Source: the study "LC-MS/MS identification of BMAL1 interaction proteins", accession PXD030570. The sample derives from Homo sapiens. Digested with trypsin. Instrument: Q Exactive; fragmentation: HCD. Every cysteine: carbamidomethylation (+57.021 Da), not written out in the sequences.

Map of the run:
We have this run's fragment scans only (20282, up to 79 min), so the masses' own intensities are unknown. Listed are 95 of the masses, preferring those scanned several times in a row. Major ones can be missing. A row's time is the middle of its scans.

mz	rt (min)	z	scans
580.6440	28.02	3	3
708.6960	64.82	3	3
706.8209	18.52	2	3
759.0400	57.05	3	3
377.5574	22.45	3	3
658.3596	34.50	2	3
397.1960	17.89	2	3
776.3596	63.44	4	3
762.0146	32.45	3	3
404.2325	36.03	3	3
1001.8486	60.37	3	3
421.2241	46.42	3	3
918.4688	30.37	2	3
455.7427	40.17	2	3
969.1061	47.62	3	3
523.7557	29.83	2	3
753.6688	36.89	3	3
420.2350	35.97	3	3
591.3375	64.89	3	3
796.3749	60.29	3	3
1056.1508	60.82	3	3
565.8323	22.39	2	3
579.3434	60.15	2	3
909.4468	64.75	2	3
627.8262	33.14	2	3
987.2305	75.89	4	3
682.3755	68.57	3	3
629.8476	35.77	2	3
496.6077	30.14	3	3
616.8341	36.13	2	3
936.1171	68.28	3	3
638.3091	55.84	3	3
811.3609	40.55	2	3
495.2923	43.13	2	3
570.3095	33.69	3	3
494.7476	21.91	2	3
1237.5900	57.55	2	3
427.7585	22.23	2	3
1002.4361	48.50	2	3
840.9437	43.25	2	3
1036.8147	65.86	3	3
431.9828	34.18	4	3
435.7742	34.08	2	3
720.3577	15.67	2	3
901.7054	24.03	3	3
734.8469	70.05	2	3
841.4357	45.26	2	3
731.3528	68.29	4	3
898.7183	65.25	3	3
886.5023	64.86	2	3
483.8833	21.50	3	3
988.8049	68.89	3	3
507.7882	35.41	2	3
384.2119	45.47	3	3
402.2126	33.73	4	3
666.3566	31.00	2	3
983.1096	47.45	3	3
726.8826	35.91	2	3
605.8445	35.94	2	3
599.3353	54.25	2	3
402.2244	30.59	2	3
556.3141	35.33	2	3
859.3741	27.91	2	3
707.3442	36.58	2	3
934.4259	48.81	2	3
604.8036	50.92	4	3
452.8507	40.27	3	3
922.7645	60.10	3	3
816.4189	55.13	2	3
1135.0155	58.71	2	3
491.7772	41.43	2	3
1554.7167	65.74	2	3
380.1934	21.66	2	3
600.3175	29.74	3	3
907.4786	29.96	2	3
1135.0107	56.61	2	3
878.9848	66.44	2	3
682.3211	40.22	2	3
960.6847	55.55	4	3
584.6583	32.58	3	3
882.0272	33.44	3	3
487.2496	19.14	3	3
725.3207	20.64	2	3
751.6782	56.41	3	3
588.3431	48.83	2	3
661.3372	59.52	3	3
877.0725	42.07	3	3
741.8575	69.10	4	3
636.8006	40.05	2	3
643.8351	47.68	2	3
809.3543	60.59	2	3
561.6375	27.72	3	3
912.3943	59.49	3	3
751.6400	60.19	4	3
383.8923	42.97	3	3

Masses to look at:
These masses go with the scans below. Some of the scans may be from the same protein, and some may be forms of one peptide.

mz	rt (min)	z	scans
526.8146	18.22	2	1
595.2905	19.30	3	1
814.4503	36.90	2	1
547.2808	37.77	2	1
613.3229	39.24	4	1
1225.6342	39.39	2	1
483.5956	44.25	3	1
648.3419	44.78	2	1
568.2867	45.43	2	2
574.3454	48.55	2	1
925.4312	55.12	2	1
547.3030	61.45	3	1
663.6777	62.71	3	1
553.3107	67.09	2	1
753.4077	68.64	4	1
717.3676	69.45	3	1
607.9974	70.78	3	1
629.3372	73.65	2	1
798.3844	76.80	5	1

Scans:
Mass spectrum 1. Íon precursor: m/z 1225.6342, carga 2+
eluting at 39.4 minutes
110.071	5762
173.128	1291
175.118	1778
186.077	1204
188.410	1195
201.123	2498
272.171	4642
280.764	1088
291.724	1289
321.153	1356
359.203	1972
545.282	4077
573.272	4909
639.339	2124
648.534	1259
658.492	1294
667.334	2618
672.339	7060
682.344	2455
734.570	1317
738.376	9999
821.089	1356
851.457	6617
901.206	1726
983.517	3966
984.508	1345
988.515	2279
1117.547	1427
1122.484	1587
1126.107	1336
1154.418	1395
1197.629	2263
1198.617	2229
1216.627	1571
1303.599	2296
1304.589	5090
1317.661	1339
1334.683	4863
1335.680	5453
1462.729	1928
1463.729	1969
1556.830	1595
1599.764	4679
Top candidate: TVVTEHALHQHTISTLHWSPR
Reliability: 99%
Other candidates: none
From: Gem-associated protein 5 (GEMIN5, Q8TEQ6)
Assigned peaks:
110.071	5762 [imm H]
173.128	1291 [a2]
175.118	1778 [y1]
186.077	1204 [?]
188.410	1195 [?]
201.123	2498 [b2]
272.171	4642 [y2]
280.764	1088 [?]
291.724	1289 [?]
321.153	1356 [?]
359.203	1972 [y3]
545.282	4077 [y4]
573.272	4909 [?]
639.339	2124 [a6]
648.534	1259 [?]
658.492	1294 [?]
667.334	2618 [b6]
672.339	7060 [?]
682.344	2455 [y5]
734.570	1317 [?]
738.376	9999 [b7]
821.089	1356 [?]
851.457	6617 [b8]
901.206	1726 [?]
983.517	3966 [y8]
984.508	1345 [?]
988.515	2279 [b9]
1117.547	1427 [?]
1122.484	1587 [?]
1126.107	1336 [?]
1154.418	1395 [?]
1197.629	2263 [y10]
1198.617	2229 [?]
1216.627	1571 [parent-H2O++]
1303.599	2296 [?]
1304.589	5090 [?]
1317.661	1339 [y11-NH3]
1334.683	4863 [y11]
1335.680	5453 [y11 isotope]
1462.729	1928 [y12]
1463.729	1969 [y12 isotope]
1556.830	1595 [?]
1599.764	4679 [?]

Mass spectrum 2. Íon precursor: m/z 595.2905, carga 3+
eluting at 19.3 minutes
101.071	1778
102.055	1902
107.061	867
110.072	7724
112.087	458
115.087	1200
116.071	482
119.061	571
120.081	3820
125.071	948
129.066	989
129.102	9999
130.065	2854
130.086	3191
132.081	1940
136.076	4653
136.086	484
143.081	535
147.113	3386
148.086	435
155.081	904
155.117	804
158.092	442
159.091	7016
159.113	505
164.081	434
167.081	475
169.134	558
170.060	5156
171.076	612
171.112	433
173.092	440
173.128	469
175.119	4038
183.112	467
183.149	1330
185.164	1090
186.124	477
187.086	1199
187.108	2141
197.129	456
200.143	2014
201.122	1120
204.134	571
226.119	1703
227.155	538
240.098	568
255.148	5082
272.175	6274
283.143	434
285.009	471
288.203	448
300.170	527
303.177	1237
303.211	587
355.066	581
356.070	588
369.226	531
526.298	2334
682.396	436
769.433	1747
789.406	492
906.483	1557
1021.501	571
Top candidate: WLTSM(ox)QDHSRPPQGK
Reliability: 99%
Other candidates: none
From: Gem-associated protein 5 (GEMIN5, Q8TEQ6)
Assigned peaks:
101.071	1778 [imm Q]
102.055	1902 [?]
107.061	867 [?]
110.072	7724 [imm H]
112.087	458 [imm R-NH3]
115.087	1200 [?]
116.071	482 [?]
119.061	571 [?]
120.081	3820 [?]
125.071	948 [?]
129.066	989 [?]
129.102	9999 [y1-H2O]
130.065	2854 [?]
130.086	3191 [y1-NH3]
132.081	1940 [?]
136.076	4653 [?]
136.086	484 [?]
143.081	535 [?]
147.113	3386 [y1]
148.086	435 [?]
155.081	904 [?]
155.117	804 [?]
158.092	442 [?]
159.091	7016 [imm W]
159.113	505 [?]
164.081	434 [?]
167.081	475 [?]
169.134	558 [?]
170.060	5156 [?]
171.076	612 [?]
171.112	433 [?]
173.092	440 [?]
173.128	469 [?]
175.119	4038 [?]
183.112	467 [?]
183.149	1330 [?]
185.164	1090 [?]
186.124	477 [y2-H2O]
187.086	1199 [?]
187.108	2141 [y2-NH3]
197.129	456 [?]
200.143	2014 [?]
201.122	1120 [?]
204.134	571 [y2]
226.119	1703 [?]
227.155	538 [?]
240.098	568 [?]
255.148	5082 [?]
272.175	6274 [a2]
283.143	434 [?]
285.009	471 [?]
288.203	448 [?]
300.170	527 [b2]
303.177	1237 [?]
303.211	587 [?]
355.066	581 [?]
356.070	588 [?]
369.226	531 [?]
526.298	2334 [y5]
682.396	436 [y6]
769.433	1747 [y7]
789.406	492 [?]
906.483	1557 [y8]
1021.501	571 [y9]

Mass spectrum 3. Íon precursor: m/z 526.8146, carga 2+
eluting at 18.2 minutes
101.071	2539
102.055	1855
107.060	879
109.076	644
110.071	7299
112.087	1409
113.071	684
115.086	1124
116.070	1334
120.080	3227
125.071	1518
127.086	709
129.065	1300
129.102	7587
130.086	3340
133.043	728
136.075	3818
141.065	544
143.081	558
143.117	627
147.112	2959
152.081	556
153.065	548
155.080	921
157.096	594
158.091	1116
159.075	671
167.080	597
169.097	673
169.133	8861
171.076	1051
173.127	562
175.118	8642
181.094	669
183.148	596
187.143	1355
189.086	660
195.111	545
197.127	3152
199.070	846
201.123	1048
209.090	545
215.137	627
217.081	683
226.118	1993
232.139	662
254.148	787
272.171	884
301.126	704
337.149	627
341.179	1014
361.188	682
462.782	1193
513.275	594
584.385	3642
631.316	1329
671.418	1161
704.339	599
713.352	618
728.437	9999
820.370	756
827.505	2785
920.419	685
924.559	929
Top candidate: GAPVGSPALKR
Reliability: 99%
Other candidates: none
From: FRAS1-related extracellular matrix protein 2 (FREM2, Q5SZK8)
Assigned peaks:
101.071	2539 [a2]
102.055	1855 [?]
107.060	879 [?]
109.076	644 [?]
110.071	7299 [?]
112.087	1409 [imm R-NH3]
113.071	684 [?]
115.086	1124 [?]
116.070	1334 [?]
120.080	3227 [?]
125.071	1518 [?]
127.086	709 [?]
129.065	1300 [b2]
129.102	7587 [?]
130.086	3340 [?]
133.043	728 [?]
136.075	3818 [?]
141.065	544 [?]
143.081	558 [?]
143.117	627 [?]
147.112	2959 [?]
152.081	556 [?]
153.065	548 [?]
155.080	921 [?]
157.096	594 [?]
158.091	1116 [y1-NH3]
159.075	671 [?]
167.080	597 [?]
169.097	673 [?]
169.133	8861 [?]
171.076	1051 [?]
173.127	562 [?]
175.118	8642 [y1]
181.094	669 [?]
183.148	596 [?]
187.143	1355 [?]
189.086	660 [?]
195.111	545 [?]
197.127	3152 [?]
199.070	846 [?]
201.123	1048 [?]
209.090	545 [?]
215.137	627 [?]
217.081	683 [?]
226.118	1993 [b3]
232.139	662 [?]
254.148	787 [PVG internal]
272.171	884 [?]
301.126	704 [?]
337.149	627 [?]
341.179	1014 [PVGS internal]
361.188	682 [?]
462.782	1193 [y9++]
513.275	594 [?]
584.385	3642 [y5]
631.316	1329 [?]
671.418	1161 [y6]
704.339	599 [?]
713.352	618 [?]
728.437	9999 [y7]
820.370	756 [?]
827.505	2785 [y8]
920.419	685 [?]
924.559	929 [y9]

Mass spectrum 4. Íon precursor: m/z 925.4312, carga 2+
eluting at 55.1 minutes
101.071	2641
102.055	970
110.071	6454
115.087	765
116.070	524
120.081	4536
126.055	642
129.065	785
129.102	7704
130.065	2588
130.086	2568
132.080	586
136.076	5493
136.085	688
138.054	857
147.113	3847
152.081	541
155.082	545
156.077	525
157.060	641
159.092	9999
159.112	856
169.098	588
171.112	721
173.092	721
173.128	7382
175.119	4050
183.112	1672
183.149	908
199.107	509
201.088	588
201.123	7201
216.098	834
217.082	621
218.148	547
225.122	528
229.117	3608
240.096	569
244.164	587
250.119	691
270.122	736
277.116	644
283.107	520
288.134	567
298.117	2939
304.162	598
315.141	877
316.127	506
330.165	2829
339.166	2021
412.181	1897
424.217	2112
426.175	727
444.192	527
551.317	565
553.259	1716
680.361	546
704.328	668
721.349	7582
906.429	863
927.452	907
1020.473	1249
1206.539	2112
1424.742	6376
Top candidate: TVEWQWNGQPAENYK
Reliability: 99%
Other candidates: none
Assigned peaks:
101.071	2641 [imm Q]
102.055	970 [imm E]
110.071	6454 [?]
115.087	765 [?]
116.070	524 [?]
120.081	4536 [?]
126.055	642 [?]
129.065	785 [?]
129.102	7704 [y1-H2O]
130.065	2588 [?]
130.086	2568 [y1-NH3]
132.080	586 [?]
136.076	5493 [imm Y]
136.085	688 [?]
138.054	857 [?]
147.113	3847 [y1]
152.081	541 [?]
155.082	545 [?]
156.077	525 [?]
157.060	641 [?]
159.092	9999 [imm W]
159.112	856 [?]
169.098	588 [PA internal]
171.112	721 [?]
173.092	721 [AE-CO internal]
173.128	7382 [a2]
175.119	4050 [?]
183.112	1672 [b2-H2O]
183.149	908 [?]
199.107	509 [?]
201.088	588 [AE internal]
201.123	7201 [b2]
216.098	834 [?]
217.082	621 [?]
218.148	547 [?]
225.122	528 [?]
229.117	3608 [VE internal]
240.096	569 [?]
244.164	587 [?]
250.119	691 [?]
270.122	736 [?]
277.116	644 [?]
283.107	520 [?]
288.134	567 [EW-CO internal]
298.117	2939 [EW-H2O internal]
304.162	598 [?]
315.141	877 [?]
316.127	506 [EW internal]
330.165	2829 [b3]
339.166	2021 [?]
412.181	1897 [PAEN internal]
424.217	2112 [y3]
426.175	727 [?]
444.192	527 [?]
551.317	565 [?]
553.259	1716 [y4]
680.361	546 [?]
704.328	668 [y6-NH3]
721.349	7582 [y6]
906.429	863 [y8]
927.452	907 [?]
1020.473	1249 [y9]
1206.539	2112 [y10]
1424.742	6376 [?]

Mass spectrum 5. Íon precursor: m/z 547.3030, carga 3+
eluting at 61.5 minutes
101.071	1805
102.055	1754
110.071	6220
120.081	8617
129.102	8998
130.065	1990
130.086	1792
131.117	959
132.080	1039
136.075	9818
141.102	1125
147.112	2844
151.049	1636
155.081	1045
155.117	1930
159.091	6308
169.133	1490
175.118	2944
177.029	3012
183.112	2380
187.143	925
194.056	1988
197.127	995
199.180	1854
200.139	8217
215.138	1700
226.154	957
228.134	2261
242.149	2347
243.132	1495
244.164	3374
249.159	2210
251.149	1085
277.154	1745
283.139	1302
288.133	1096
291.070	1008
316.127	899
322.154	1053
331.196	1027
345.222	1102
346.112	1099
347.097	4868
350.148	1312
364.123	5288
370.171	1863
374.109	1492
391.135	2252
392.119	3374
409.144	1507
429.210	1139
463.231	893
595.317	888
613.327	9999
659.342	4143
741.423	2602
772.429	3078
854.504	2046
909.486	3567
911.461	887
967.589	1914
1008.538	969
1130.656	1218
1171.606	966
Top candidate: NLIQYVHLGQEGIR
Reliability: 99%
Other candidates: none
From: FRAS1-related extracellular matrix protein 2 (FREM2, Q5SZK8)
Assigned peaks:
101.071	1805 [imm Q]
102.055	1754 [imm E]
110.071	6220 [imm H]
120.081	8617 [?]
129.102	8998 [?]
130.065	1990 [?]
130.086	1792 [?]
131.117	959 [?]
132.080	1039 [?]
136.075	9818 [imm Y]
141.102	1125 [?]
147.112	2844 [?]
151.049	1636 [?]
155.081	1045 [?]
155.117	1930 [?]
159.091	6308 [?]
169.133	1490 [?]
175.118	2944 [y1]
177.029	3012 [?]
183.112	2380 [?]
187.143	925 [?]
194.056	1988 [?]
197.127	995 [?]
199.180	1854 [?]
200.139	8217 [a2]
215.138	1700 [?]
226.154	957 [?]
228.134	2261 [b2]
242.149	2347 [?]
243.132	1495 [?]
244.164	3374 [?]
249.159	2210 [?]
251.149	1085 [?]
277.154	1745 [?]
283.139	1302 [?]
288.133	1096 [?]
291.070	1008 [?]
316.127	899 [?]
322.154	1053 [?]
331.196	1027 [?]
345.222	1102 [y3]
346.112	1099 [?]
347.097	4868 [?]
350.148	1312 [?]
364.123	5288 [?]
370.171	1863 [?]
374.109	1492 [?]
391.135	2252 [?]
392.119	3374 [?]
409.144	1507 [?]
429.210	1139 [?]
463.231	893 [?]
595.317	888 [?]
613.327	9999 [?]
659.342	4143 [y6]
741.423	2602 [?]
772.429	3078 [y7]
854.504	2046 [?]
909.486	3567 [y8]
911.461	887 [?]
967.589	1914 [?]
1008.538	969 [?]
1130.656	1218 [?]
1171.606	966 [y10]

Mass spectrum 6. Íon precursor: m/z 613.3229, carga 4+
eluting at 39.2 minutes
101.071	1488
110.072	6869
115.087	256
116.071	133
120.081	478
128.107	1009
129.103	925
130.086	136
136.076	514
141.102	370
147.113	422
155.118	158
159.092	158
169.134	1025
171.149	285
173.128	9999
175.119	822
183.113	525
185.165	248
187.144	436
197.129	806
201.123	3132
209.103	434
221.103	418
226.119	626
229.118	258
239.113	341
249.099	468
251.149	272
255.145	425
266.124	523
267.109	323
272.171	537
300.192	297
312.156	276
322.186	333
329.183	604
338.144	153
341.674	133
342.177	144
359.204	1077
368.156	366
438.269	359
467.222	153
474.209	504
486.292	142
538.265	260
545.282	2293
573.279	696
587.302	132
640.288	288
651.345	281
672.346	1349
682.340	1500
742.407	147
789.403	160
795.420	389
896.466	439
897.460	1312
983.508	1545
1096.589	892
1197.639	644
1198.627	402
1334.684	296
The same neutral mass as scan 1, at another charge and at about the same time. Shared peaks include that scan's y1, y2, y3, y4, y5, y8, y10 and y11.
Top candidate: TVVTEHALHQHTISTLHWSPR
Reliability: 99%
Other candidates: none
From: Gem-associated protein 5 (GEMIN5, Q8TEQ6)
Assigned peaks:
101.071	1488 [imm Q]
110.072	6869 [imm H]
115.087	256 [?]
116.071	133 [?]
120.081	478 [?]
128.107	1009 [?]
129.103	925 [?]
130.086	136 [?]
136.076	514 [?]
141.102	370 [?]
147.113	422 [?]
155.118	158 [?]
159.092	158 [imm W]
169.134	1025 [?]
171.149	285 [?]
173.128	9999 [a2]
175.119	822 [y1]
183.113	525 [b2-H2O]
185.165	248 [?]
187.144	436 [?]
197.129	806 [?]
201.123	3132 [b2]
209.103	434 [HA internal]
221.103	418 [HT-H2O internal]
226.119	626 [?]
229.118	258 [?]
239.113	341 [HT internal]
249.099	468 [EH-H2O internal]
251.149	272 [LH internal]
255.145	425 [y2-NH3]
266.124	523 [HQ internal]
267.109	323 [EH internal]
272.171	537 [y2]
300.192	297 [b3]
312.156	276 [?]
322.186	333 [HAL internal]
329.183	604 [?]
338.144	153 [EHA internal]
341.674	133 [y5++]
342.177	144 [y3-NH3]
359.204	1077 [y3]
368.156	366 [TEH internal]
438.269	359 [?]
467.222	153 [VTEH internal]
474.209	504 [?]
486.292	142 [?]
538.265	260 [?]
545.282	2293 [y4]
573.279	696 [?]
587.302	132 [?]
640.288	288 [?]
651.345	281 [?]
672.346	1349 [?]
682.340	1500 [y5]
742.407	147 [?]
789.403	160 [?]
795.420	389 [y6]
896.466	439 [y7]
897.460	1312 [?]
983.508	1545 [y8]
1096.589	892 [y9]
1197.639	644 [y10]
1198.627	402 [?]
1334.684	296 [y11]

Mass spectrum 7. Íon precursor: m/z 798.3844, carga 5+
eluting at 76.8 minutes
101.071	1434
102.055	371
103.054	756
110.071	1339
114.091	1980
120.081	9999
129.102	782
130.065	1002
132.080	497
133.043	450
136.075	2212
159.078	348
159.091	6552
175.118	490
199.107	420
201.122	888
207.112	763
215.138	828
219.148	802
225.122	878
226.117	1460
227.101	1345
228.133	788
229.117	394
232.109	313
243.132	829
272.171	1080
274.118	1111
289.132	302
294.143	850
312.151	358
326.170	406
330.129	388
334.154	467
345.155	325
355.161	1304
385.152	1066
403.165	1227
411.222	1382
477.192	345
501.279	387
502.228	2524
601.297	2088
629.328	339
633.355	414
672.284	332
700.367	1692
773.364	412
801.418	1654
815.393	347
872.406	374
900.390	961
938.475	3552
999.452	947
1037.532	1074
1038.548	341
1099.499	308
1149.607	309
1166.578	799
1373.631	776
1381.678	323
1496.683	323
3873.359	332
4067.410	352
Top candidate: (ac)-VTCVVVDISKDDPEVQFSWFVDDVEVHTAQTQPR
Reliability: 40%
Other candidates: none
Assigned peaks:
101.071	1434 [imm Q]
102.055	371 [imm E]
103.054	756 [?]
110.071	1339 [imm H]
114.091	1980 [a1]
120.081	9999 [imm F]
129.102	782 [?]
130.065	1002 [?]
132.080	497 [?]
133.043	450 [imm C(cam)]
136.075	2212 [?]
159.078	348 [?]
159.091	6552 [imm W]
175.118	490 [y1]
199.107	420 [PE-CO internal]
201.122	888 [IS internal]
207.112	763 [?]
215.138	828 [a2]
219.148	802 [?]
225.122	878 [b2-H2O]
226.117	1460 [QP internal]
227.101	1345 [PE internal]
228.133	788 [VQ internal]
229.117	394 [DI internal]
232.109	313 [?]
243.132	829 [b2]
272.171	1080 [y2]
274.118	1111 [SW internal]
289.132	302 [?]
294.143	850 [?]
312.151	358 [?]
326.170	406 [PEV internal]
330.129	388 [VDD internal]
334.154	467 [WF internal]
345.155	325 [?]
355.161	1304 [?]
385.152	1066 [b3-H2O]
403.165	1227 [b3]
411.222	1382 [?]
477.192	345 [FVDD internal]
501.279	387 [y4]
502.228	2524 [b4]
601.297	2088 [b5]
629.328	339 [y5]
633.355	414 [?]
672.284	332 [?]
700.367	1692 [b6]
773.364	412 [?]
801.418	1654 [y7]
815.393	347 [b7]
872.406	374 [y22+++]
900.390	961 [?]
938.475	3552 [y8]
999.452	947 [y17-NH3++]
1037.532	1074 [y9]
1038.548	341 [?]
1099.499	308 [?]
1149.607	309 [?]
1166.578	799 [y10]
1373.631	776 [?]
1381.678	323 [?]
1496.683	323 [?]
3873.359	332 [?]
4067.410	352 [?]

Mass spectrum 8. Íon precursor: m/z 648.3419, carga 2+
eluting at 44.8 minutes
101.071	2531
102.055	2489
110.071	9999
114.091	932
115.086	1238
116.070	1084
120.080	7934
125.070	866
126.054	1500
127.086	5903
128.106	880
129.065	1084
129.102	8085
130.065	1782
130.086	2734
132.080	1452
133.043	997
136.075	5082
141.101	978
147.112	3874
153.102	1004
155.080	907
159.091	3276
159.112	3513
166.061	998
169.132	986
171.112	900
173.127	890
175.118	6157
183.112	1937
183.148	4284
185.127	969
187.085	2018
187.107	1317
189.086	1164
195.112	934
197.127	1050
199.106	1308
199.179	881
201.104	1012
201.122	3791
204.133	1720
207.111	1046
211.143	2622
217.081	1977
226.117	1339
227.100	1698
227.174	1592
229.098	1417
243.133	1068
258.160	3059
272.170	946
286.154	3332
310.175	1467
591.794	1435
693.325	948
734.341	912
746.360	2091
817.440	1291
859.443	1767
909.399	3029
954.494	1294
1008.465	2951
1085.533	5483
Top candidate: LPPELGSGCPLR
Reliability: 99%
Other candidates: none
From: FRAS1-related extracellular matrix protein 2 (FREM2, Q5SZK8)
Assigned peaks:
101.071	2531 [?]
102.055	2489 [imm E]
110.071	9999 [?]
114.091	932 [?]
115.086	1238 [?]
116.070	1084 [?]
120.080	7934 [?]
125.070	866 [?]
126.054	1500 [?]
127.086	5903 [?]
128.106	880 [?]
129.065	1084 [?]
129.102	8085 [?]
130.065	1782 [?]
130.086	2734 [?]
132.080	1452 [?]
133.043	997 [imm C(cam)]
136.075	5082 [?]
141.101	978 [?]
147.112	3874 [?]
153.102	1004 [?]
155.080	907 [?]
159.091	3276 [?]
159.112	3513 [?]
166.061	998 [?]
169.132	986 [?]
171.112	900 [?]
173.127	890 [?]
175.118	6157 [y1]
183.112	1937 [?]
183.148	4284 [a2]
185.127	969 [?]
187.085	2018 [?]
187.107	1317 [?]
189.086	1164 [?]
195.112	934 [?]
197.127	1050 [?]
199.106	1308 [?]
199.179	881 [?]
201.104	1012 [?]
201.122	3791 [?]
204.133	1720 [?]
207.111	1046 [?]
211.143	2622 [b2]
217.081	1977 [?]
226.117	1339 [?]
227.100	1698 [?]
227.174	1592 [?]
229.098	1417 [?]
243.133	1068 [?]
258.160	3059 [?]
272.170	946 [?]
286.154	3332 [?]
310.175	1467 [?]
591.794	1435 [y11++]
693.325	948 [?]
734.341	912 [?]
746.360	2091 [y7]
817.440	1291 [?]
859.443	1767 [y8]
909.399	3029 [?]
954.494	1294 [?]
1008.465	2951 [b10]
1085.533	5483 [y10]

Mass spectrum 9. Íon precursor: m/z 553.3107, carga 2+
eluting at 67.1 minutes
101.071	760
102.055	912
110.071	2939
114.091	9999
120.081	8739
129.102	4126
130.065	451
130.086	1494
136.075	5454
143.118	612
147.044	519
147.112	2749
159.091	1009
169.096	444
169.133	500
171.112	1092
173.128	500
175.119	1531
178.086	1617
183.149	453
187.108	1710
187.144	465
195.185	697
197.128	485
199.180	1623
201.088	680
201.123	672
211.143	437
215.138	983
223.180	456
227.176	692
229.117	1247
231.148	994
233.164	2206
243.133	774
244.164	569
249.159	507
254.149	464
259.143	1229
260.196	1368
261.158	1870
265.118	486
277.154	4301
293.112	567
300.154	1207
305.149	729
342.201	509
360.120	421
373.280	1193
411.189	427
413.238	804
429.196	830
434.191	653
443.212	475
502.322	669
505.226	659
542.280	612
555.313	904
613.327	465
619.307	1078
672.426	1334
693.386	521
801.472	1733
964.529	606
Top candidate: (ac)-VYEAVELLK
Reliability: 90%
Other candidates: none
From: Gem-associated protein 5 (GEMIN5, Q8TEQ6)
Assigned peaks:
101.071	760 [?]
102.055	912 [imm E]
110.071	2939 [?]
114.091	9999 [a1]
120.081	8739 [?]
129.102	4126 [y1-H2O]
130.065	451 [?]
130.086	1494 [y1-NH3]
136.075	5454 [imm Y]
143.118	612 [?]
147.044	519 [?]
147.112	2749 [y1]
159.091	1009 [?]
169.096	444 [?]
169.133	500 [?]
171.112	1092 [?]
173.128	500 [?]
175.119	1531 [?]
178.086	1617 [?]
183.149	453 [?]
187.108	1710 [?]
187.144	465 [?]
195.185	697 [?]
197.128	485 [?]
199.180	1623 [?]
201.088	680 [?]
201.123	672 [?]
211.143	437 [?]
215.138	983 [?]
223.180	456 [?]
227.176	692 [?]
229.117	1247 [?]
231.148	994 [?]
233.164	2206 [?]
243.133	774 [?]
244.164	569 [?]
249.159	507 [?]
254.149	464 [?]
259.143	1229 [?]
260.196	1368 [y2]
261.158	1870 [?]
265.118	486 [?]
277.154	4301 [a2]
293.112	567 [?]
300.154	1207 [EAV internal]
305.149	729 [b2]
342.201	509 [VEL internal]
360.120	421 [?]
373.280	1193 [y3]
411.189	427 [?]
413.238	804 [AVEL internal]
429.196	830 [EAVE internal]
434.191	653 [b3]
443.212	475 [?]
502.322	669 [y4]
505.226	659 [b4]
542.280	612 [?]
555.313	904 [?]
613.327	465 [?]
619.307	1078 [?]
672.426	1334 [y6]
693.386	521 [?]
801.472	1733 [y7]
964.529	606 [y8]

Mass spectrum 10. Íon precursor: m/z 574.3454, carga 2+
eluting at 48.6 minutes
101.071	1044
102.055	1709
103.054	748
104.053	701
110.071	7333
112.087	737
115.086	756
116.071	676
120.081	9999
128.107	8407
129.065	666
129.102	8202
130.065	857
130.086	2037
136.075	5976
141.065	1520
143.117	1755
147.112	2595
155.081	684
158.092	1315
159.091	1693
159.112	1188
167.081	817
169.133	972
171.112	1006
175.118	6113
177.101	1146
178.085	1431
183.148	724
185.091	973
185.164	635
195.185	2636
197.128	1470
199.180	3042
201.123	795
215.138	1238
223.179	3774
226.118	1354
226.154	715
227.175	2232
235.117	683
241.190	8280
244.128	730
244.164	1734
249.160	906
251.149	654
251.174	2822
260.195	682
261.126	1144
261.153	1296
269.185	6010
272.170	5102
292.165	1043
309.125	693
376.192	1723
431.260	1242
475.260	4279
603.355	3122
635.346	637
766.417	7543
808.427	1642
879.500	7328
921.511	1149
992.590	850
Top candidate: not identified

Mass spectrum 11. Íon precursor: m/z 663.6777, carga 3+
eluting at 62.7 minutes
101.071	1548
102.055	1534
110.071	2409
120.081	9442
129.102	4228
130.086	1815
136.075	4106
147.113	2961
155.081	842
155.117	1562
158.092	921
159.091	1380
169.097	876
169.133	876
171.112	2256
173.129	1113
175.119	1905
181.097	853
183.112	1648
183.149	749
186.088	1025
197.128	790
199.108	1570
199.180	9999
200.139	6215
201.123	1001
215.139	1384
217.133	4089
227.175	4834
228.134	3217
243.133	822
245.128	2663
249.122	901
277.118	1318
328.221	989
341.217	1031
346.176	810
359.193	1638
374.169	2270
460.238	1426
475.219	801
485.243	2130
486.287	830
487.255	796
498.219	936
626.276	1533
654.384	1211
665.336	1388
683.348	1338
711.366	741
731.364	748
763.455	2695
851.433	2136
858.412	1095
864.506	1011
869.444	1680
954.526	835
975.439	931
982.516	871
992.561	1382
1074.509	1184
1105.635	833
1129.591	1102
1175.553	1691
Top candidate: LITPFELTVEDRDTPDK
Reliability: 99%
Other candidates: none
From: FRAS1-related extracellular matrix protein 2 (FREM2, Q5SZK8)
Assigned peaks:
101.071	1548 [?]
102.055	1534 [imm E]
110.071	2409 [?]
120.081	9442 [imm F]
129.102	4228 [y1-H2O]
130.086	1815 [y1-NH3]
136.075	4106 [?]
147.113	2961 [y1]
155.081	842 [?]
155.117	1562 [?]
158.092	921 [?]
159.091	1380 [?]
169.097	876 [?]
169.133	876 [?]
171.112	2256 [?]
173.129	1113 [?]
175.119	1905 [?]
181.097	853 [?]
183.112	1648 [?]
183.149	749 [?]
186.088	1025 [?]
197.128	790 [?]
199.108	1570 [?]
199.180	9999 [a2]
200.139	6215 [?]
201.123	1001 [?]
215.139	1384 [?]
217.133	4089 [?]
227.175	4834 [b2]
228.134	3217 [?]
243.133	822 [?]
245.128	2663 [?]
249.122	901 [?]
277.118	1318 [?]
328.221	989 [b3]
341.217	1031 [?]
346.176	810 [TPF internal]
359.193	1638 [y3]
374.169	2270 [PFE internal]
460.238	1426 [y4]
475.219	801 [TPFE internal]
485.243	2130 [?]
486.287	830 [?]
487.255	796 [PFEL internal]
498.219	936 [?]
626.276	1533 [?]
654.384	1211 [?]
665.336	1388 [?]
683.348	1338 [?]
711.366	741 [?]
731.364	748 [y6]
763.455	2695 [?]
851.433	2136 [?]
858.412	1095 [?]
864.506	1011 [?]
869.444	1680 [?]
954.526	835 [?]
975.439	931 [y8]
982.516	871 [?]
992.561	1382 [?]
1074.509	1184 [y9]
1105.635	833 [?]
1129.591	1102 [?]
1175.553	1691 [y10]

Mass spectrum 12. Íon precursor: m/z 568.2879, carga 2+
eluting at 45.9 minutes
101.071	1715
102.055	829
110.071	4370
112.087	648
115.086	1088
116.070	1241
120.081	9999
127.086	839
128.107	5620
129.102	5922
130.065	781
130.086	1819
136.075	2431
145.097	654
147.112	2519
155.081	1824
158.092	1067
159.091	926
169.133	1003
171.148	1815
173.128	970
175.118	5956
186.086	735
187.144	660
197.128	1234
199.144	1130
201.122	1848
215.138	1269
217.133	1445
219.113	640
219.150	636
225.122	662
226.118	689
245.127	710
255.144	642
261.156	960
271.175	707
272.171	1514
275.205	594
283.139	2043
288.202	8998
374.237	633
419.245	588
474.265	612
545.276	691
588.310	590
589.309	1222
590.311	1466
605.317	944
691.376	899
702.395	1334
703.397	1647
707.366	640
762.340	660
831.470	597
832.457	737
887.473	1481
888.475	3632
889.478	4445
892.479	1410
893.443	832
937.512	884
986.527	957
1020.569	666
Top candidate: (ac)-LSGEAFDINK
Reliability: 55%
Other candidates: none
From: Gem-associated protein 5 (GEMIN5, Q8TEQ6), if the peptide is right
Assigned peaks:
101.071	1715 [?]
102.055	829 [imm E]
110.071	4370 [?]
112.087	648 [?]
115.086	1088 [?]
116.070	1241 [?]
120.081	9999 [imm F]
127.086	839 [?]
128.107	5620 [a1]
129.102	5922 [y1-H2O]
130.065	781 [?]
130.086	1819 [y1-NH3]
136.075	2431 [?]
145.097	654 [?]
147.112	2519 [y1]
155.081	1824 [?]
158.092	1067 [?]
159.091	926 [?]
169.133	1003 [?]
171.148	1815 [?]
173.128	970 [?]
175.118	5956 [?]
186.086	735 [?]
187.144	660 [?]
197.128	1234 [?]
199.144	1130 [?]
201.122	1848 [?]
215.138	1269 [a2]
217.133	1445 [?]
219.113	640 [?]
219.150	636 [?]
225.122	662 [b2-H2O]
226.118	689 [?]
245.127	710 [?]
255.144	642 [?]
261.156	960 [y2]
271.175	707 [?]
272.171	1514 [?]
275.205	594 [?]
283.139	2043 [?]
288.202	8998 [?]
374.237	633 [y3]
419.245	588 [?]
474.265	612 [?]
545.276	691 [?]
588.310	590 [?]
589.309	1222 [?]
590.311	1466 [?]
605.317	944 [?]
691.376	899 [?]
702.395	1334 [?]
703.397	1647 [?]
707.366	640 [y6]
762.340	660 [b7]
831.470	597 [?]
832.457	737 [?]
887.473	1481 [?]
888.475	3632 [?]
889.478	4445 [?]
892.479	1410 [?]
893.443	832 [y8]
937.512	884 [?]
986.527	957 [?]
1020.569	666 [?]

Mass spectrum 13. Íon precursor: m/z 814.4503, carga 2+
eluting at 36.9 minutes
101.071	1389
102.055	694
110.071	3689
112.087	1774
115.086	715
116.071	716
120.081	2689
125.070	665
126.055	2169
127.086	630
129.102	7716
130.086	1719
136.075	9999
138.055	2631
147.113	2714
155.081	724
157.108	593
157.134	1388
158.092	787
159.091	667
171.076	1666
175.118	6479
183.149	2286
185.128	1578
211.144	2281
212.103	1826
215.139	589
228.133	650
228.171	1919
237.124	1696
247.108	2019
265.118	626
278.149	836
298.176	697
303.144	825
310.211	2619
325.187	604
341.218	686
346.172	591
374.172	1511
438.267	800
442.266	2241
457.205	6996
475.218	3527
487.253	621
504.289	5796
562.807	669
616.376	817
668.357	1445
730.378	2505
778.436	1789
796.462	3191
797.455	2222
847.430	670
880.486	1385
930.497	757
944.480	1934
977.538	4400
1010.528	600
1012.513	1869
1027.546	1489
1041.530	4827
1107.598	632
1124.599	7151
Top candidate: IAYRPPGQELGVATR
Reliability: 90%
Other candidates: none
From: FRAS1-related extracellular matrix protein 2 (FREM2, Q5SZK8)
Assigned peaks:
101.071	1389 [imm Q]
102.055	694 [imm E]
110.071	3689 [?]
112.087	1774 [imm R-NH3]
115.086	715 [?]
116.071	716 [?]
120.081	2689 [?]
125.070	665 [?]
126.055	2169 [?]
127.086	630 [?]
129.102	7716 [?]
130.086	1719 [?]
136.075	9999 [imm Y]
138.055	2631 [?]
147.113	2714 [?]
155.081	724 [?]
157.108	593 [y1-H2O]
157.134	1388 [a2]
158.092	787 [y1-NH3]
159.091	667 [?]
171.076	1666 [?]
175.118	6479 [y1]
183.149	2286 [?]
185.128	1578 [b2]
211.144	2281 [?]
212.103	1826 [?]
215.139	589 [?]
228.133	650 [GVA internal]
228.171	1919 [?]
237.124	1696 [?]
247.108	2019 [?]
265.118	626 [?]
278.149	836 [?]
298.176	697 [?]
303.144	825 [?]
310.211	2619 [?]
325.187	604 [?]
341.218	686 [LGVA internal]
346.172	591 [?]
374.172	1511 [?]
438.267	800 [?]
442.266	2241 [?]
457.205	6996 [?]
475.218	3527 [?]
487.253	621 [?]
504.289	5796 [b4]
562.807	669 [y11++]
616.376	817 [y6]
668.357	1445 [b13-NH3++]
730.378	2505 [?]
778.436	1789 [?]
796.462	3191 [?]
797.455	2222 [?]
847.430	670 [?]
880.486	1385 [?]
930.497	757 [y9]
944.480	1934 [?]
977.538	4400 [?]
1010.528	600 [y10-NH3]
1012.513	1869 [b9]
1027.546	1489 [y10]
1041.530	4827 [?]
1107.598	632 [b10-H2O]
1124.599	7151 [y11]

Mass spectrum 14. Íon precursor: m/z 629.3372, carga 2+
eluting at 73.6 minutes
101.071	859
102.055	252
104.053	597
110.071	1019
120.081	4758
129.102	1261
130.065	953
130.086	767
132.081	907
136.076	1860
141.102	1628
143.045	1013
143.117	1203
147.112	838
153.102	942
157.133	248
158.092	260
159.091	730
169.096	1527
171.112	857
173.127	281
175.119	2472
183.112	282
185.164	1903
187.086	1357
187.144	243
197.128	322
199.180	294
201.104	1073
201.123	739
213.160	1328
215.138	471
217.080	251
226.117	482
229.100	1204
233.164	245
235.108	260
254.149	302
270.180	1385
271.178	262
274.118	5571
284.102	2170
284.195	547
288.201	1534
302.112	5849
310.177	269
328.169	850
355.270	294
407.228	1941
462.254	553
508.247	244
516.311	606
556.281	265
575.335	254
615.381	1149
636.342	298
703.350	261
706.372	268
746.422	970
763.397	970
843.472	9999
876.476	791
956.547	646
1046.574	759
Top candidate: DWIPMVVELR
Reliability: 99%
Other candidates: none
From: FRAS1-related extracellular matrix protein 2 (FREM2, Q5SZK8)
Assigned peaks:
101.071	859 [?]
102.055	252 [imm E]
104.053	597 [imm M]
110.071	1019 [?]
120.081	4758 [?]
129.102	1261 [?]
130.065	953 [?]
130.086	767 [?]
132.081	907 [?]
136.076	1860 [?]
141.102	1628 [?]
143.045	1013 [?]
143.117	1203 [?]
147.112	838 [?]
153.102	942 [?]
157.133	248 [?]
158.092	260 [y1-NH3]
159.091	730 [imm W]
169.096	1527 [?]
171.112	857 [?]
173.127	281 [?]
175.119	2472 [y1]
183.112	282 [?]
185.164	1903 [?]
187.086	1357 [?]
187.144	243 [?]
197.128	322 [?]
199.180	294 [?]
201.104	1073 [PM-CO internal]
201.123	739 [?]
213.160	1328 [?]
215.138	471 [?]
217.080	251 [?]
226.117	482 [?]
229.100	1204 [PM internal]
233.164	245 [?]
235.108	260 [?]
254.149	302 [?]
270.180	1385 [?]
271.178	262 [y2-NH3]
274.118	5571 [a2]
284.102	2170 [b2-H2O]
284.195	547 [?]
288.201	1534 [y2]
302.112	5849 [b2]
310.177	269 [?]
328.169	850 [PMV internal]
355.270	294 [?]
407.228	1941 [?]
462.254	553 [?]
508.247	244 [?]
516.311	606 [y4]
556.281	265 [PMVVE internal]
575.335	254 [?]
615.381	1149 [y5]
636.342	298 [?]
703.350	261 [?]
706.372	268 [?]
746.422	970 [y6]
763.397	970 [?]
843.472	9999 [y7]
876.476	791 [?]
956.547	646 [y8]
1046.574	759 [?]

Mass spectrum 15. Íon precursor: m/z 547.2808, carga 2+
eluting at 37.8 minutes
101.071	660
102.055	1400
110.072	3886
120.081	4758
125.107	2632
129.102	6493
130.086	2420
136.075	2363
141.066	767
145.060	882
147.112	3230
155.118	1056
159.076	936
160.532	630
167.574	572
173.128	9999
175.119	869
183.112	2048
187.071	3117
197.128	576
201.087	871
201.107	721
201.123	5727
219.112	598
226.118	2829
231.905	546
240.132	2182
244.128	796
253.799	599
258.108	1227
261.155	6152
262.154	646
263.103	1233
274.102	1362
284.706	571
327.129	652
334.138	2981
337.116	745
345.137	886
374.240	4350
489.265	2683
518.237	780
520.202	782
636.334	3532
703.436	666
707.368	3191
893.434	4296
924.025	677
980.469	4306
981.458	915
Top candidate: LSGEAFDINK
Reliability: 99%
Other candidates: none
From: Gem-associated protein 5 (GEMIN5, Q8TEQ6)
Assigned peaks:
101.071	660 [?]
102.055	1400 [imm E]
110.072	3886 [?]
120.081	4758 [imm F]
125.107	2632 [?]
129.102	6493 [y1-H2O]
130.086	2420 [y1-NH3]
136.075	2363 [?]
141.066	767 [?]
145.060	882 [SG internal]
147.112	3230 [y1]
155.118	1056 [?]
159.076	936 [GE-CO internal]
160.532	630 [?]
167.574	572 [?]
173.128	9999 [a2]
175.119	869 [?]
183.112	2048 [b2-H2O]
187.071	3117 [GE internal]
197.128	576 [?]
201.087	871 [EA internal]
201.107	721 [?]
201.123	5727 [b2]
219.112	598 [AF internal]
226.118	2829 [?]
231.905	546 [?]
240.132	2182 [b3-H2O]
244.128	796 [y2-NH3]
253.799	599 [?]
258.108	1227 [GEA internal]
261.155	6152 [y2]
262.154	646 [?]
263.103	1233 [FD internal]
274.102	1362 [SGE internal]
284.706	571 [?]
327.129	652 [?]
334.138	2981 [AFD internal]
337.116	745 [?]
345.137	886 [SGEA internal]
374.240	4350 [y3]
489.265	2683 [y4]
518.237	780 [?]
520.202	782 [?]
636.334	3532 [y5]
703.436	666 [?]
707.368	3191 [y6]
893.434	4296 [y8]
924.025	677 [?]
980.469	4306 [y9]
981.458	915 [?]

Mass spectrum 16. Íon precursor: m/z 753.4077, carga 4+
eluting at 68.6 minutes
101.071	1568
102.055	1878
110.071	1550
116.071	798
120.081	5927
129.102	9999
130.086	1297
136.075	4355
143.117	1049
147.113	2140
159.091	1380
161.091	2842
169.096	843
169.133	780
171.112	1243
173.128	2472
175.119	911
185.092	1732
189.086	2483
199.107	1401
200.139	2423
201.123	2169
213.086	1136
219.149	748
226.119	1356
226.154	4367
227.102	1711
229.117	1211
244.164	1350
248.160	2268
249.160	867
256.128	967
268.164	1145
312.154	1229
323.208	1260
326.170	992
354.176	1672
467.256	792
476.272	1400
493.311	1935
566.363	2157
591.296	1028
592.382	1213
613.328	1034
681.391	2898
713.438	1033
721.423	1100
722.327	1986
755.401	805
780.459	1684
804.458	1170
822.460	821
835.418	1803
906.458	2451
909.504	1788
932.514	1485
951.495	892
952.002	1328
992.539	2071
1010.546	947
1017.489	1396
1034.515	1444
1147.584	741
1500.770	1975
Top candidate: TSPKPAVVETVTTAKPQQIQALMDEVTK
Reliability: 99%
Other candidates: none
From: Methionine--tRNA ligase, cytoplasmic (MARS1, P56192)
Assigned peaks:
101.071	1568 [imm Q]
102.055	1878 [imm E]
110.071	1550 [?]
116.071	798 [y2-NH3++]
120.081	5927 [?]
129.102	9999 [y1-H2O]
130.086	1297 [y1-NH3]
136.075	4355 [?]
143.117	1049 [?]
147.113	2140 [y1]
159.091	1380 [?]
161.091	2842 [a2]
169.096	843 [?]
169.133	780 [?]
171.112	1243 [?]
173.128	2472 [?]
175.119	911 [?]
185.092	1732 [?]
189.086	2483 [b2]
199.107	1401 [b4-NH3++]
200.139	2423 [?]
201.123	2169 [?]
213.086	1136 [?]
219.149	748 [?]
226.119	1356 [?]
226.154	4367 [?]
227.102	1711 [?]
229.117	1211 [?]
244.164	1350 [?]
248.160	2268 [y2]
249.160	867 [?]
256.128	967 [?]
268.164	1145 [PAV internal]
312.154	1229 [?]
323.208	1260 [PKP internal]
326.170	992 [?]
354.176	1672 [PQQ internal]
467.256	792 [PQQI internal]
476.272	1400 [y4]
493.311	1935 [PKPAV internal]
566.363	2157 [?]
591.296	1028 [y5]
592.382	1213 [PKPAVV internal]
613.328	1034 [?]
681.391	2898 [b7]
713.438	1033 [?]
721.423	1100 [?]
722.327	1986 [y6]
755.401	805 [?]
780.459	1684 [b8]
804.458	1170 [b16++]
822.460	821 [?]
835.418	1803 [y7]
906.458	2451 [y8]
909.504	1788 [b9]
932.514	1485 [b18++]
951.495	892 [y17++]
952.002	1328 [y17++ isotope]
992.539	2071 [b10-H2O]
1010.546	947 [b10]
1017.489	1396 [y9-NH3]
1034.515	1444 [y9]
1147.584	741 [y10]
1500.770	1975 [y13]

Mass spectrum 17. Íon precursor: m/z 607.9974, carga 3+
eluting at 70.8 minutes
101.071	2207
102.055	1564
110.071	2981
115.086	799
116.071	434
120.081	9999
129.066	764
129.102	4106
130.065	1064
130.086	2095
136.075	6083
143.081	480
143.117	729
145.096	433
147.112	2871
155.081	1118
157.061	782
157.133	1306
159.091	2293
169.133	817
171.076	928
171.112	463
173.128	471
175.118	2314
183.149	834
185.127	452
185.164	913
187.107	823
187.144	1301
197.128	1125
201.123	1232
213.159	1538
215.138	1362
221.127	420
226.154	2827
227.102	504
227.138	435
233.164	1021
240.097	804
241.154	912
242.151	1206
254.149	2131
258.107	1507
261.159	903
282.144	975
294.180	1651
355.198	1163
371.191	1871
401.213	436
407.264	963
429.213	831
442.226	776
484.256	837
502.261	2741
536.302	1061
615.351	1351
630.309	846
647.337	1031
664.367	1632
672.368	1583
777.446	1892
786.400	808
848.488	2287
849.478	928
Top candidate: none found

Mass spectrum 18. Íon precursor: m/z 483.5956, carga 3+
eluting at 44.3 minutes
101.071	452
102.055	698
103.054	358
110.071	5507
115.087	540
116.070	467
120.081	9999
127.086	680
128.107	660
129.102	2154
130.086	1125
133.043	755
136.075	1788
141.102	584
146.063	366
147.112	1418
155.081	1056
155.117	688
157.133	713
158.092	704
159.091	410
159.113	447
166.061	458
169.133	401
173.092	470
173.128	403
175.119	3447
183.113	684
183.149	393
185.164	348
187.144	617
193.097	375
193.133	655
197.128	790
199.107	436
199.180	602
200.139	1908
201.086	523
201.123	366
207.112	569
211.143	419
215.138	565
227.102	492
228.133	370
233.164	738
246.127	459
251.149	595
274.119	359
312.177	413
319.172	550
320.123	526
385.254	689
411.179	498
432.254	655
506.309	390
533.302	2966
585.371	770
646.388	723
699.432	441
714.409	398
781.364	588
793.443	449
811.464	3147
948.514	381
Top candidate: NLCIHPEVTPLR
Reliability: 99%
Other candidates: none
From: General transcription and DNA repair factor IIH helicase subunit XPD (ERCC2, P18074)
Assigned peaks:
101.071	452 [?]
102.055	698 [imm E]
103.054	358 [?]
110.071	5507 [imm H]
115.087	540 [?]
116.070	467 [?]
120.081	9999 [?]
127.086	680 [?]
128.107	660 [?]
129.102	2154 [?]
130.086	1125 [?]
133.043	755 [imm C(cam)]
136.075	1788 [?]
141.102	584 [?]
146.063	366 [?]
147.112	1418 [?]
155.081	1056 [?]
155.117	688 [?]
157.133	713 [?]
158.092	704 [y1-NH3]
159.091	410 [?]
159.113	447 [?]
166.061	458 [?]
169.133	401 [?]
173.092	470 [?]
173.128	403 [?]
175.119	3447 [y1]
183.113	684 [?]
183.149	393 [?]
185.164	348 [?]
187.144	617 [?]
193.097	375 [?]
193.133	655 [y3++]
197.128	790 [?]
199.107	436 [?]
199.180	602 [?]
200.139	1908 [a2]
201.086	523 [?]
201.123	366 [?]
207.112	569 [?]
211.143	419 [?]
215.138	565 [?]
227.102	492 [?]
228.133	370 [b2]
233.164	738 [?]
246.127	459 [?]
251.149	595 [?]
274.119	359 [?]
312.177	413 [?]
319.172	550 [?]
320.123	526 [?]
385.254	689 [y3]
411.179	498 [CIH internal]
432.254	655 [?]
506.309	390 [?]
533.302	2966 [?]
585.371	770 [y5]
646.388	723 [?]
699.432	441 [?]
714.409	398 [y6]
781.364	588 [?]
793.443	449 [y7-H2O]
811.464	3147 [y7]
948.514	381 [y8]

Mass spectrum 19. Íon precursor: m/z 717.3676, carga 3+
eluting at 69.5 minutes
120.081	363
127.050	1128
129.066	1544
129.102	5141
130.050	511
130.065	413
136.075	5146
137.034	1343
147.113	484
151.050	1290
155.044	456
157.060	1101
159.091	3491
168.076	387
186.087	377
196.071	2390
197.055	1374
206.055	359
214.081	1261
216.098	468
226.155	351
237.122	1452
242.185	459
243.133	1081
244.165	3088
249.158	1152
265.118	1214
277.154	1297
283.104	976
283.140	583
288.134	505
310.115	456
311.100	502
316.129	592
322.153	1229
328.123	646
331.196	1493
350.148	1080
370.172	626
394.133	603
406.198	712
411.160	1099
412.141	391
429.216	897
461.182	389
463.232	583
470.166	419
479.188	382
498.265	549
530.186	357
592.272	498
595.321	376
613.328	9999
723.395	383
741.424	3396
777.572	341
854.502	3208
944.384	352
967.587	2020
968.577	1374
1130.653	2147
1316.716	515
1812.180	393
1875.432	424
Top candidate: ELWQRKQEGTATLYDSPK
Reliability: 80%
Other candidates: none
From: Protein unc-13 homolog C (UNC13C, Q8NB66), if the peptide is right
Assigned peaks:
120.081	363 [?]
127.050	1128 [?]
129.066	1544 [?]
129.102	5141 [y1-H2O]
130.050	511 [?]
130.065	413 [?]
136.075	5146 [imm Y]
137.034	1343 [?]
147.113	484 [y1]
151.050	1290 [?]
155.044	456 [?]
157.060	1101 [?]
159.091	3491 [imm W]
168.076	387 [?]
186.087	377 [?]
196.071	2390 [?]
197.055	1374 [?]
206.055	359 [?]
214.081	1261 [?]
216.098	468 [?]
226.155	351 [y2-H2O]
237.122	1452 [?]
242.185	459 [?]
243.133	1081 [b2]
244.165	3088 [y2]
249.158	1152 [?]
265.118	1214 [?]
277.154	1297 [?]
283.104	976 [?]
283.140	583 [?]
288.134	505 [?]
310.115	456 [?]
311.100	502 [?]
316.129	592 [?]
322.153	1229 [?]
328.123	646 [?]
331.196	1493 [y3]
350.148	1080 [?]
370.172	626 [?]
394.133	603 [?]
406.198	712 [?]
411.160	1099 [?]
412.141	391 [?]
429.216	897 [b3]
461.182	389 [?]
463.232	583 [?]
470.166	419 [?]
479.188	382 [?]
498.265	549 [?]
530.186	357 [?]
592.272	498 [?]
595.321	376 [?]
613.328	9999 [?]
723.395	383 [?]
741.424	3396 [?]
777.572	341 [?]
854.502	3208 [?]
944.384	352 [?]
967.587	2020 [?]
968.577	1374 [?]
1130.653	2147 [?]
1316.716	515 [?]
1812.180	393 [?]
1875.432	424 [?]

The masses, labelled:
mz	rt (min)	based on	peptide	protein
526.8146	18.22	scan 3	GAPVGSPALKR	FREM2
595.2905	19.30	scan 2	WLTSM(ox)QDHSRPPQGK	GEMIN5
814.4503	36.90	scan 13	IAYRPPGQELGVATR	FREM2
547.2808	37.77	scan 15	LSGEAFDINK	GEMIN5
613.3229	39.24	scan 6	TVVTEHALHQHTISTLHWSPR	GEMIN5
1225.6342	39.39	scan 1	TVVTEHALHQHTISTLHWSPR	GEMIN5
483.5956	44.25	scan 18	NLCIHPEVTPLR	ERCC2
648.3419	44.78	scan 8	LPPELGSGCPLR	FREM2
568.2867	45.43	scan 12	(ac)-LSGEAFDINK (uncertain)	GEMIN5, if the peptide is right
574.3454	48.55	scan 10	unknown	-
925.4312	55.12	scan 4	TVEWQWNGQPAENYK	-
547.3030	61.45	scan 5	NLIQYVHLGQEGIR	FREM2
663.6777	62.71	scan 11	LITPFELTVEDRDTPDK	FREM2
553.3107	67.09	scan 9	(ac)-VYEAVELLK	GEMIN5
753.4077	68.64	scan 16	TSPKPAVVETVTTAKPQQIQALMDEVTK	MARS1
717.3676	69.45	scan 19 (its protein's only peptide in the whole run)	ELWQRKQEGTATLYDSPK (uncertain)	UNC13C, if the peptide is right (rests on one peptide)
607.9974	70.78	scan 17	unknown	-
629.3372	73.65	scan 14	DWIPMVVELR	FREM2
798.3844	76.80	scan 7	(ac)-VTCVVVDISKDDPEVQFSWFVDDVEVHTAQTQPR (only a guess)	-

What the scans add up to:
- Scans 1, 2, 6, 9 and 15: 4 peptides of Gem-associated protein 5 (GEMIN5, Q8TEQ6). These scans cover residues 100-120, 515-524, 710-724 and 991-999 of its 1508 residues. Scan 12 may belong here too.
- Scans 3, 5, 8, 11, 13 and 14: 6 peptides of FRAS1-related extracellular matrix protein 2 (FREM2, Q5SZK8). These scans cover residues 278-287, 290-300, 699-710, 784-798, 1378-1391 and 1550-1566 of its 3169 residues.